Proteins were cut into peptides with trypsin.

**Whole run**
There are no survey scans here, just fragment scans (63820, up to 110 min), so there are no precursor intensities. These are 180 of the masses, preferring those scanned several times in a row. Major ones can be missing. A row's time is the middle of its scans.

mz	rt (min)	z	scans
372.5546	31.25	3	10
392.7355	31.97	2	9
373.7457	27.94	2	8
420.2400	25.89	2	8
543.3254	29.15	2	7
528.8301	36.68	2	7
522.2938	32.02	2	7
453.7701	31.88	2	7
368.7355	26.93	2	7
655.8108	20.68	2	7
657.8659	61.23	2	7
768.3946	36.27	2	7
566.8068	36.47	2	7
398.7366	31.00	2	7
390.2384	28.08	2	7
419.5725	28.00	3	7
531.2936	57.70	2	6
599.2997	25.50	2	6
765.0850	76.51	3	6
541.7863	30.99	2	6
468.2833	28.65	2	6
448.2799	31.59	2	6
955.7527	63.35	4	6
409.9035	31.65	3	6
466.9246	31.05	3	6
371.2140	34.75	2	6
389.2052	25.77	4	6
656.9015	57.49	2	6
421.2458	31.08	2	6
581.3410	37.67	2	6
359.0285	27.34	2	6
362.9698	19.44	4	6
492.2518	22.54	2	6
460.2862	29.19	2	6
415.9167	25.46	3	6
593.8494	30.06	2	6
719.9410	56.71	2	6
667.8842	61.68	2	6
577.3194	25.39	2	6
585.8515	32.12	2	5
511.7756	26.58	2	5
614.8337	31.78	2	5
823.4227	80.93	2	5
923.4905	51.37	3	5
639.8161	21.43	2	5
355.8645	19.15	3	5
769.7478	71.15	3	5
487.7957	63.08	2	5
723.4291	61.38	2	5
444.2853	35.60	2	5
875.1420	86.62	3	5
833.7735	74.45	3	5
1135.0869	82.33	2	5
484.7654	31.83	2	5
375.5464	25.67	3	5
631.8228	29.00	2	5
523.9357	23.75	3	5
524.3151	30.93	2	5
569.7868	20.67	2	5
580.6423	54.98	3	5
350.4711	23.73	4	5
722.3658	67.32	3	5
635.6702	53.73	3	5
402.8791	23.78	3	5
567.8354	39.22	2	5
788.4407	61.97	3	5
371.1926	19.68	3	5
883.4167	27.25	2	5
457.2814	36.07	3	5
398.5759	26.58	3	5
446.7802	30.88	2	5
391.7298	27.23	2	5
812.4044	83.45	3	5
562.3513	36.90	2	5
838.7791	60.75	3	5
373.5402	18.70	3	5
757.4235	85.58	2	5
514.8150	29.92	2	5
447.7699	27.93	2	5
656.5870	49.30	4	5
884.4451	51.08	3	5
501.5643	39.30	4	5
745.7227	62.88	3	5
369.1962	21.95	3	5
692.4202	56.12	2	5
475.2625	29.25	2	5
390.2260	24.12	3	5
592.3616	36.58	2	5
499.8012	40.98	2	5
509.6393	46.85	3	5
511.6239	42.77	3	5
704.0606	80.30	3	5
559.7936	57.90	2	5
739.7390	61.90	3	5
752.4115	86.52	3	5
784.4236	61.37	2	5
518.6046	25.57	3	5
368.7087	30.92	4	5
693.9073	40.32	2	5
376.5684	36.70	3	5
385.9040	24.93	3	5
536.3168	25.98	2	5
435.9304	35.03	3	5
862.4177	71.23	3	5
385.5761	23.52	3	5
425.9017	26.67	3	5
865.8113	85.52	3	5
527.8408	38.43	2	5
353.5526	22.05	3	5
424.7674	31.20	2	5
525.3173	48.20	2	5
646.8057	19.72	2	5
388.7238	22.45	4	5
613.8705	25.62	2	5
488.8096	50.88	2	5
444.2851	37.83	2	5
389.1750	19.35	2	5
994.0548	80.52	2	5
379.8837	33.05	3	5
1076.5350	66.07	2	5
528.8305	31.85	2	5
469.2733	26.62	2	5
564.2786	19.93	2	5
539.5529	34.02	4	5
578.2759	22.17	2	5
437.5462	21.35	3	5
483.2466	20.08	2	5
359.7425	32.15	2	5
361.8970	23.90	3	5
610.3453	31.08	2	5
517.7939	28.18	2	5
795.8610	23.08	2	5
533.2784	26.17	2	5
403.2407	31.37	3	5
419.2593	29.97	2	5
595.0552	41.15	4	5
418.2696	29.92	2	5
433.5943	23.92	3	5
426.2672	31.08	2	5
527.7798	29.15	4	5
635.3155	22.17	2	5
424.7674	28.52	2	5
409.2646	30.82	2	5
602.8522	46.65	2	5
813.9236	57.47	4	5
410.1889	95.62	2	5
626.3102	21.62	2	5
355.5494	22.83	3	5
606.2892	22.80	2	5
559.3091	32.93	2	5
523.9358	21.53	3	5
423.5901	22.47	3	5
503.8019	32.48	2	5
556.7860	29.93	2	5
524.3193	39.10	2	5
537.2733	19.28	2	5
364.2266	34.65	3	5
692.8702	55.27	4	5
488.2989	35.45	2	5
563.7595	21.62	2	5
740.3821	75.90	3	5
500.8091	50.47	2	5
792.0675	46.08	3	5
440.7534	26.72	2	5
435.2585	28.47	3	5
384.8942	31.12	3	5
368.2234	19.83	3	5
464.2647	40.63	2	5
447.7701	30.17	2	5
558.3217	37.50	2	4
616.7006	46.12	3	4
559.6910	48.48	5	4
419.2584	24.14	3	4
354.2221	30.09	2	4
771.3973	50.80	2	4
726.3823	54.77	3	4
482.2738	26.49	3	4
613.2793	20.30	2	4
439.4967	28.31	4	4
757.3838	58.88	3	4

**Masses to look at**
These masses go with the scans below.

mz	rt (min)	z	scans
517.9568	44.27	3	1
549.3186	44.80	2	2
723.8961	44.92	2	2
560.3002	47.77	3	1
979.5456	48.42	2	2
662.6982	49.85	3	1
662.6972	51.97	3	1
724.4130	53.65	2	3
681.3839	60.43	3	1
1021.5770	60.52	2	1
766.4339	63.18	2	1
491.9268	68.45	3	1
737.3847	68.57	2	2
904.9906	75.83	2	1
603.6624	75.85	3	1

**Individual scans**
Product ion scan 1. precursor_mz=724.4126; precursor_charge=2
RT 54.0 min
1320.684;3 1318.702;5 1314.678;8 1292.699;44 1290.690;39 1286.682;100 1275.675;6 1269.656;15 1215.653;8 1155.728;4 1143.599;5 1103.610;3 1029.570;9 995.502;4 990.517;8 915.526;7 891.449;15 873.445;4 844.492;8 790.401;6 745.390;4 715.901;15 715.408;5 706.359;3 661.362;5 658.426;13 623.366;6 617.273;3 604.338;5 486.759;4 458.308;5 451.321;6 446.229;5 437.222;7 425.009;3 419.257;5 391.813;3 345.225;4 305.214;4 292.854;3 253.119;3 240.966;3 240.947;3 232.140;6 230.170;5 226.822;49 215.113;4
Proposed sequence: [TMTpro]-NNAGETVLLGR
Match probability: 0.99
Peak identities:
232.140 → y2
345.225 → y3
458.308 → y4
658.426 → y6
844.492 → y8
915.526 → y9
1029.570 → y10
419.257 → b1
604.338 → b3
661.362 → b4
790.401 → b5
891.449 → b6
990.517 → b7
1103.610 → b8
215.113 → y2-NH3
873.445 → b6-H2O
715.408 → precursor-H2O(2+)
715.901 → precursor-NH3(2+)
305.214 → cleaved tag

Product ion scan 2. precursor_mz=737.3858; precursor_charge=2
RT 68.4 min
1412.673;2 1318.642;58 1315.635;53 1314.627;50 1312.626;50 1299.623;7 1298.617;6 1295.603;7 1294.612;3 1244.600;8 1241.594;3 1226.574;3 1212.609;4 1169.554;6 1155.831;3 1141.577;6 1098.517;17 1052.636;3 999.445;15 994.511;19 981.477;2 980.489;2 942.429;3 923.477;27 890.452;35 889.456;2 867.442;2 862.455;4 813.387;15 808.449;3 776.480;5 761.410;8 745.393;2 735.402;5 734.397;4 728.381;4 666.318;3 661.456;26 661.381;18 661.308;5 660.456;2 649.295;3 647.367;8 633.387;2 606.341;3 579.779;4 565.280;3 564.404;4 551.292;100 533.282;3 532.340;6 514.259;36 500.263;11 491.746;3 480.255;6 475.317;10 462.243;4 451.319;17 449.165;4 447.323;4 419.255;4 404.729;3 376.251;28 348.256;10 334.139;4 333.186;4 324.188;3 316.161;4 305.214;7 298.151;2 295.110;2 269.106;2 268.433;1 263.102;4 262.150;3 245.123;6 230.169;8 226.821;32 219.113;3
Proposed sequence: [TMTpro]-AVGEFDAFASR
Match probability: 0.99
Peak identities:
262.150 → y2
333.186 → y3
480.255 → y4
551.292 → y5
666.318 → y6
813.387 → y7
942.429 → y8
999.445 → y9
1098.517 → y10
376.251 → b1
475.317 → b2
532.340 → b3
661.381 → b4
808.449 → b5
923.477 → b6
994.511 → b7
1141.577 → b8
1212.609 → b9
245.123 → y2-NH3
316.161 → y3-NH3
462.243 → y4-H2O
533.282 → y5-H2O
649.295 → y6-NH3
348.256 → a1
447.323 → a2
633.387 → a4
728.381 → precursor-H2O(2+)
334.139 → GEF internal
449.165 → GEFD internal
305.214 → cleaved tag

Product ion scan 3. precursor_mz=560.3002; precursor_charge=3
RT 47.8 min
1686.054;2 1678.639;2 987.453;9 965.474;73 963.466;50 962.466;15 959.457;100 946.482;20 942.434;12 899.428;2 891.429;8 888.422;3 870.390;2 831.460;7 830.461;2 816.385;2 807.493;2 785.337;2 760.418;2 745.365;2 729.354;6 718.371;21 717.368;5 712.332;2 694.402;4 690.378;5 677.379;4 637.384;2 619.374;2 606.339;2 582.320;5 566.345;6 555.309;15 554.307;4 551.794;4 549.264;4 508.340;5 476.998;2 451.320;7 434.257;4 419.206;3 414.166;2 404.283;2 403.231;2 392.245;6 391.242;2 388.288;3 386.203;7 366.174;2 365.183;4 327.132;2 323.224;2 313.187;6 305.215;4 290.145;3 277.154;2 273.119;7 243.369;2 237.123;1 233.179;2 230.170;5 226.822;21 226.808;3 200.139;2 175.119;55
Proposed sequence: no confident match

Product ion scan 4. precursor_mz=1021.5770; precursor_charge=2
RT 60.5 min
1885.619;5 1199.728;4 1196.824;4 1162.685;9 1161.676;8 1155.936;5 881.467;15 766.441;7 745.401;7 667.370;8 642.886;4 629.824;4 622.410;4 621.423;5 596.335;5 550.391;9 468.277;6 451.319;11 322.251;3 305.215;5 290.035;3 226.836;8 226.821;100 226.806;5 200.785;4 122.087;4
Proposed sequence: [TMTpro]-YQAVDPASGEVAVK[TMTpro]
Match probability: 0.99
Peak identities:
451.319 → y1
550.391 → y2
621.423 → y3
1161.676 → y9
468.277 → b1
596.335 → b2
667.370 → b3
766.441 → b4
881.467 → b5
305.215 → cleaved tag
1162.685 → y9 isotope

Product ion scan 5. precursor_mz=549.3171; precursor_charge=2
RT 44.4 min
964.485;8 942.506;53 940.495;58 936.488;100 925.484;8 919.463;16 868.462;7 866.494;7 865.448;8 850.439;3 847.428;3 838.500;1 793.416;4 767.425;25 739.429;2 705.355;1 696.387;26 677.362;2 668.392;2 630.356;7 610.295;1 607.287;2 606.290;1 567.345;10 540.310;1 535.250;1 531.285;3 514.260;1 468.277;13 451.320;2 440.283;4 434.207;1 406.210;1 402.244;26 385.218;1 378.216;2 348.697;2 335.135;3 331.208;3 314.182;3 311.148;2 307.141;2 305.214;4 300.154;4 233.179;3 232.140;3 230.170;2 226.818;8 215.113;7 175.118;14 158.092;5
Proposed sequence: [TMTpro]-YVEAVGR
Match probability: 0.99
Peak identities:
175.118 → y1
232.140 → y2
331.208 → y3
402.244 → y4
531.285 → y5
630.356 → y6
468.277 → b1
567.345 → b2
696.387 → b3
767.425 → b4
866.494 → b5
158.092 → y1-NH3
215.113 → y2-NH3
314.182 → y3-NH3
385.218 → y4-NH3
514.260 → y5-NH3
440.283 → a1
668.392 → a3
739.429 → a4
838.500 → a5
540.310 → precursor-H2O(2+)
300.154 → VEA internal
305.214 → cleaved tag

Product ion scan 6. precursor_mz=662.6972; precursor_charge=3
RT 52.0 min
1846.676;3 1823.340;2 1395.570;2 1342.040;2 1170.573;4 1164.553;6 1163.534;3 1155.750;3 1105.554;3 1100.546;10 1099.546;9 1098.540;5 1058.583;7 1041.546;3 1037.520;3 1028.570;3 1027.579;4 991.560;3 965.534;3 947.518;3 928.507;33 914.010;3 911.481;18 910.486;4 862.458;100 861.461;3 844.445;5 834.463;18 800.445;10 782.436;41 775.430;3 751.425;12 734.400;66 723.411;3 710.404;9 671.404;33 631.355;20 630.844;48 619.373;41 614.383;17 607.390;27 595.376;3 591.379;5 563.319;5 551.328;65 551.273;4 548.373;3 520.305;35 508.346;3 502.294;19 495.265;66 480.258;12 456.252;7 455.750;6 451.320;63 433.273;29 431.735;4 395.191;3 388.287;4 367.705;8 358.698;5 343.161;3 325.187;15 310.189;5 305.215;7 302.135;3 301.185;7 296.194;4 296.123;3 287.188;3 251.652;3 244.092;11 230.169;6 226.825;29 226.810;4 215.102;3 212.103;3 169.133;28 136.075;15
Proposed sequence: [TMTpro]-QSVDQPVQT[Formyl]GYK[TMTpro]
Match probability: 0.90
Peak identities:
451.320 → y1
614.383 → y2
671.404 → y3
800.445 → y4
928.507 → y5
1027.579 → y6
433.273 → b1
520.305 → b2
619.373 → b3
734.400 → b4
862.458 → b5
1058.583 → b7
782.436 → y4-H2O
911.481 → y5-NH3
455.750 → y5-H2O(2+)
502.294 → b2-H2O
844.445 → b5-H2O
1041.546 → b7-NH3
591.379 → a3
834.463 → a5
215.102 → VD internal
244.092 → DQ internal
302.135 → SVD internal
325.187 → QPV internal
343.161 → VDQ internal
136.075 → Y immonium
305.215 → cleaved tag

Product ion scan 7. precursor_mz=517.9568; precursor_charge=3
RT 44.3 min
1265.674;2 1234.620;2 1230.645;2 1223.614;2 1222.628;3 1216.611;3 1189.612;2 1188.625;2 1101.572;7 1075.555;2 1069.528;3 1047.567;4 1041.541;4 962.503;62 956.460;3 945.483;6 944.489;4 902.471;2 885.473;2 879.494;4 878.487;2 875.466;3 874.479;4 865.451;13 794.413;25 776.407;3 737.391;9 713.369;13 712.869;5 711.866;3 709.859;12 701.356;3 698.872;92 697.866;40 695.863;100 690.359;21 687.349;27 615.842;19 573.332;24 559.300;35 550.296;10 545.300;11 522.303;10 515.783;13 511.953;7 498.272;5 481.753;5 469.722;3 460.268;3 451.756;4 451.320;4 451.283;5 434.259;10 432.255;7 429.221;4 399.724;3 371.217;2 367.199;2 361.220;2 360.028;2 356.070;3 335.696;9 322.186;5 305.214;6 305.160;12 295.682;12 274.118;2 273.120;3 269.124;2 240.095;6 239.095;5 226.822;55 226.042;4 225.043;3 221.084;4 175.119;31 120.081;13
Proposed sequence: [TMTpro]-ERPAGSQSLFR
Match probability: 0.99
Peak identities:
175.119 → y1
322.186 → y2
522.303 → y4
737.391 → y6
794.413 → y7
865.451 → y8
962.503 → y9
481.753 → y9(2+)
434.259 → b1
295.682 → b2(2+)
451.756 → b6(2+)
515.783 → b7(2+)
559.300 → b8(2+)
615.842 → b9(2+)
305.160 → y2-NH3
776.407 → y7-H2O
944.489 → y9-H2O
945.483 → y9-NH3
1101.572 → y10-NH3
573.332 → b2-NH3
335.696 → b3-NH3(2+)
371.217 → b4-NH3(2+)
399.724 → b5-NH3(2+)
885.473 → b6-NH3
550.296 → b8-H2O(2+)
511.953 → precursor-H2O(3+)
273.120 → GSQ internal
120.081 → F immonium
305.214 → cleaved tag

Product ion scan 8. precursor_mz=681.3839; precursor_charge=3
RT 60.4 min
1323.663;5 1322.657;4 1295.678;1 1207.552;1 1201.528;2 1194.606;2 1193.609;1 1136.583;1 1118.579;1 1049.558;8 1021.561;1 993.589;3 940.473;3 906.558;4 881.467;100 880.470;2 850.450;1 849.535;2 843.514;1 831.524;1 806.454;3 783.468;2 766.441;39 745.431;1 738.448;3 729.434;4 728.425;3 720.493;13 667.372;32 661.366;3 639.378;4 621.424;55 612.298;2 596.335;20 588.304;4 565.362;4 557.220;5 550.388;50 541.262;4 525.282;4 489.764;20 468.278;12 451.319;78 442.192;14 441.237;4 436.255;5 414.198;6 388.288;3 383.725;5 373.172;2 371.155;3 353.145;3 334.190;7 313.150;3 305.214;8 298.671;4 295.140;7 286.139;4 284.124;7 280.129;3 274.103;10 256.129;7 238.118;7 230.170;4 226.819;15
Same neutral mass as scan 4, at another charge and at about the same time. Shared peaks include that scan's b1, b2, b3, b4, b5, y1, y2 and y3.
Proposed sequence: [TMTpro]-YQAVDPASGEVAVK[TMTpro]
Match probability: 0.99
Peak identities:
451.319 → y1
550.388 → y2
621.424 → y3
720.493 → y4
849.535 → y5
906.558 → y6
993.589 → y7
468.278 → b1
596.335 → b2
667.372 → b3
766.441 → b4
881.467 → b5
1049.558 → b7
1136.583 → b8
1193.609 → b9
1322.657 → b10
831.524 → y5-H2O
1118.579 → b8-H2O
639.378 → a3
738.448 → a4
1021.561 → a7
238.118 → PAS-H2O internal
256.129 → PAS internal
274.103 → SGE internal
284.124 → DPA internal
286.139 → AVD internal
313.150 → PASG internal
371.155 → DPAS internal
373.172 → SGEV internal
414.198 → QAVD internal
442.192 → PASGE internal
541.262 → PASGEV internal
305.214 → cleaved tag
1323.663 → b10 isotope

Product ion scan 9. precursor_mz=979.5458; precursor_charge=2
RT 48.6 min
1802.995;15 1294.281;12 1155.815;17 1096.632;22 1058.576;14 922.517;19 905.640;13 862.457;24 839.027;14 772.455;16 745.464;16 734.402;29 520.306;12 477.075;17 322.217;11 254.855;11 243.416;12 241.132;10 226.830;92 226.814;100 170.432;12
Compared with scan 6, the neutral mass is about 27.99 Da lighter. Recurring here: scan 6's b2, b4, b5 and b7. Shifted by that mass: scan 6's y4 to 772.455.
Proposed sequence: [TMTpro]-QSVDQPVQTGYK[TMTpro]
Match probability: 0.90
Peak identities:
772.455 → y4
1096.632 → y7
520.306 → b2
734.402 → b4
862.457 → b5
1058.576 → b7

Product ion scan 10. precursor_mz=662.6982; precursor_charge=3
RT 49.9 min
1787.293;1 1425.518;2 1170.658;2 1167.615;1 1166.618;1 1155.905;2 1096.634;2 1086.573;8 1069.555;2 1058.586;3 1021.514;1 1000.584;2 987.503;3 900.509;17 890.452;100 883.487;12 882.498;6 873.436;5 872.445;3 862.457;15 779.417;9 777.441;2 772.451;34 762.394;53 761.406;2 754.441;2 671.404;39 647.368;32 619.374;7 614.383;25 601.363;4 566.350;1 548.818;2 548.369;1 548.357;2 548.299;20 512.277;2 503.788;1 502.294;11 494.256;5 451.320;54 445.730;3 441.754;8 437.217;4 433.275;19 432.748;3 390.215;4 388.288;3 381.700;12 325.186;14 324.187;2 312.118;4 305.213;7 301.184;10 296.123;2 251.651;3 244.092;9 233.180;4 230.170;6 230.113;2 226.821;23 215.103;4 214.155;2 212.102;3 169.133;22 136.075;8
Same precursor as scan 6, but 2 min earlier. A modification may sit on another residue here, which would move the fragments between the two sites. Shared peaks include scan 6's b1, y1, y2 and y3.
Proposed sequence: [TMTpro]-QS[Formyl]VDQPVQTGYK[TMTpro]
Match probability: 0.90
Peak identities:
451.320 → y1
614.383 → y2
671.404 → y3
772.451 → y4
900.509 → y5
1096.634 → y7
548.818 → y7(2+)
433.275 → b1
548.299 → b2
647.368 → b3
762.394 → b4
890.452 → b5
987.503 → b6
1086.573 → b7
754.441 → y4-H2O
882.498 → y5-H2O
883.487 → y5-NH3
441.754 → y5-H2O(2+)
872.445 → b5-H2O
1069.555 → b7-NH3
619.374 → a3
862.457 → a5
212.102 → QT-H2O internal
215.103 → S[Formyl]V internal
230.113 → QT internal
244.092 → DQ internal
325.186 → QPV internal
136.075 → Y immonium
305.213 → cleaved tag

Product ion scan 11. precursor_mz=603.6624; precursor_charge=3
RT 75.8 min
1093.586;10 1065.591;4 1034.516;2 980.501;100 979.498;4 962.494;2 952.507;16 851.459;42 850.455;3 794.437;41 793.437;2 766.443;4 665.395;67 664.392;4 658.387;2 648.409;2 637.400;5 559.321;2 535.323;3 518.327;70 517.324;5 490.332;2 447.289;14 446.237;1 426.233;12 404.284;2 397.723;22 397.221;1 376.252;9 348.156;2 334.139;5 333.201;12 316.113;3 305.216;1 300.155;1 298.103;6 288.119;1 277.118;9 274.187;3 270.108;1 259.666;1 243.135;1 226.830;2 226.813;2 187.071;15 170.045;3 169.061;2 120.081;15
Proposed sequence: [TMTpro]-VMIDDSSVVIGDVR
Match probability: 0.90
Peak identities:
274.187 → y2
446.237 → y4
559.321 → y5
658.387 → y6
404.284 → b1
535.323 → b2
648.409 → b3
1034.516 → b7-H2O
305.216 → cleaved tag

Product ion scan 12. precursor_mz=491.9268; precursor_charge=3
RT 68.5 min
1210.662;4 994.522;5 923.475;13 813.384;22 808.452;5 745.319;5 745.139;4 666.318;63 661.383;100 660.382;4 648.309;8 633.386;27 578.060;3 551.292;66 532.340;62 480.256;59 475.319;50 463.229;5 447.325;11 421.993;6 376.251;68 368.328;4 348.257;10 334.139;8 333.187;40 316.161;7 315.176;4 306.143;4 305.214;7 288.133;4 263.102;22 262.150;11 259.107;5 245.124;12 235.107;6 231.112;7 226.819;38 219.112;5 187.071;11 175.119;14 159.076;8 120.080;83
Same neutral mass as scan 2, in a different charge state and at about the same time. The peaks in common include that scan's b6, b7, y2, y3, y4, y5, y6 and y7.
Proposed sequence: [TMTpro]-AVGEFDAFASR
Match probability: 0.99
Peak identities:
175.119 → y1
262.150 → y2
333.187 → y3
480.256 → y4
551.292 → y5
666.318 → y6
813.384 → y7
376.251 → b1
475.319 → b2
532.340 → b3
661.383 → b4
808.452 → b5
923.475 → b6
994.522 → b7
245.124 → y2-NH3
315.176 → y3-H2O
316.161 → y3-NH3
463.229 → y4-NH3
648.309 → y6-H2O
348.257 → a1
447.325 → a2
633.386 → a4
159.076 → AS internal
187.071 → GE internal
219.112 → AF internal
235.107 → FD-CO internal
263.102 → FD internal
288.133 → FAS-H2O internal
306.143 → FAS internal
334.139 → GEF internal
120.080 → F immonium
305.214 → cleaved tag

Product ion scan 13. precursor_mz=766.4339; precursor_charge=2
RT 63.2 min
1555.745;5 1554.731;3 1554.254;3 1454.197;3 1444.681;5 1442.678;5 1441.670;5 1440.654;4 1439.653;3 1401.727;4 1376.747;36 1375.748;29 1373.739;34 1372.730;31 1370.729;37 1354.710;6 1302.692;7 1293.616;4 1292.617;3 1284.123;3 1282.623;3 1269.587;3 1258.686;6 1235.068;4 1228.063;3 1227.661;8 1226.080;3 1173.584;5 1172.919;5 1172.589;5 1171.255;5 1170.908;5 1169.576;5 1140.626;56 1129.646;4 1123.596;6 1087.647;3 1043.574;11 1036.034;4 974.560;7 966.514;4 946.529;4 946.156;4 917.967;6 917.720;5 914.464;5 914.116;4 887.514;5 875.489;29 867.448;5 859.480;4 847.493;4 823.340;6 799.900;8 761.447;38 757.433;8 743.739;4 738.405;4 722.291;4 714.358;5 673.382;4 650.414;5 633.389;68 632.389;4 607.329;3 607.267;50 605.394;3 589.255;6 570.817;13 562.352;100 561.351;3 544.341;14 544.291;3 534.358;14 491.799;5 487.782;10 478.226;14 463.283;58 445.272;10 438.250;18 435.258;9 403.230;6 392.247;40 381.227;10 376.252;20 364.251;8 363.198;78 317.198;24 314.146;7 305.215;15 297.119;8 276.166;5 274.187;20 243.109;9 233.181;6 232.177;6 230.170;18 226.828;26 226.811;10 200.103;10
Proposed sequence: [TMTpro]-SPPSLTLEEVR
Match probability: 0.99
Peak identities:
274.187 → y2
403.230 → y3
946.529 → y8
1043.574 → y9
1140.626 → y10
570.817 → y10(2+)
392.247 → b1
673.382 → b4
887.514 → b6
1129.646 → b8
1258.686 → b9
1123.596 → y10-NH3
364.251 → a1
757.433 → precursor-H2O(2+)
305.215 → cleaved tag

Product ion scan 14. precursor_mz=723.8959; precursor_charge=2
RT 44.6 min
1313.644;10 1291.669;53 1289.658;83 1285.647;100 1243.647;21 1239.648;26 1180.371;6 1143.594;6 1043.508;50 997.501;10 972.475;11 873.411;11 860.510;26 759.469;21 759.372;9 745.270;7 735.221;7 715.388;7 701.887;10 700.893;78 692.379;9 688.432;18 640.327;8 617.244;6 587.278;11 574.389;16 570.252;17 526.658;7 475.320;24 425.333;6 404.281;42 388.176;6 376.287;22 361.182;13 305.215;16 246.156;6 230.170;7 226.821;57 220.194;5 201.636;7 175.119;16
Proposed sequence: [TMTpro]-VAVNATPES[Formyl]AR
Match probability: 0.90
Peak identities:
175.119 → y1
246.156 → y2
361.182 → y3
587.278 → y5
759.372 → y7
873.411 → y8
972.475 → y9
1043.508 → y10
404.281 → b1
475.320 → b2
574.389 → b3
688.432 → b4
759.469 → b5
860.510 → b6
570.252 → y5-NH3
376.287 → a1
715.388 → precursor-NH3(2+)
305.215 → cleaved tag

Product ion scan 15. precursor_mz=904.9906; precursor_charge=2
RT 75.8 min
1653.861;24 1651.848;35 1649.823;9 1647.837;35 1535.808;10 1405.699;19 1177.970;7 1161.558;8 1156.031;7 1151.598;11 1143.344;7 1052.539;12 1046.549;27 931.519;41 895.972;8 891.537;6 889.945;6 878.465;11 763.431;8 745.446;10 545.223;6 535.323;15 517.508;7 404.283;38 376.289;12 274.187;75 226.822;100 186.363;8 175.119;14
Same neutral mass as scan 11, at another charge and at about the same time. Shared peaks include scan 11's b1, b2 and y2.
Proposed sequence: [TMTpro]-VMIDDSSVVIGDVR
Match probability: 0.99
Peak identities:
175.119 → y1
274.187 → y2
931.519 → y9
1046.549 → y10
1161.558 → y11
1405.699 → y13
404.283 → b1
535.323 → b2
763.431 → b4
878.465 → b5
1052.539 → b7
1151.598 → b8
1535.808 → b12
376.289 → a1

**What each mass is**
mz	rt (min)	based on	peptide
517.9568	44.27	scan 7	[TMTpro]-ERPAGSQSLFR
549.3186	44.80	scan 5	[TMTpro]-YVEAVGR
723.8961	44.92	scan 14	[TMTpro]-VAVNATPES[Formyl]AR
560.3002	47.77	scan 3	not assigned
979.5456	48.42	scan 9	[TMTpro]-QSVDQPVQTGYK[TMTpro]
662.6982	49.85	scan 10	[TMTpro]-QS[Formyl]VDQPVQTGYK[TMTpro]
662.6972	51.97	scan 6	[TMTpro]-QSVDQPVQT[Formyl]GYK[TMTpro]
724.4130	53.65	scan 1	[TMTpro]-NNAGETVLLGR
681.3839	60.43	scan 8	[TMTpro]-YQAVDPASGEVAVK[TMTpro]
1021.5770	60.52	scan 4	[TMTpro]-YQAVDPASGEVAVK[TMTpro]
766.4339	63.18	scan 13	[TMTpro]-SPPSLTLEEVR
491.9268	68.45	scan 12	[TMTpro]-AVGEFDAFASR
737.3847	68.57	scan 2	[TMTpro]-AVGEFDAFASR
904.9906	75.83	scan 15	[TMTpro]-VMIDDSSVVIGDVR
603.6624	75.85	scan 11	[TMTpro]-VMIDDSSVVIGDVR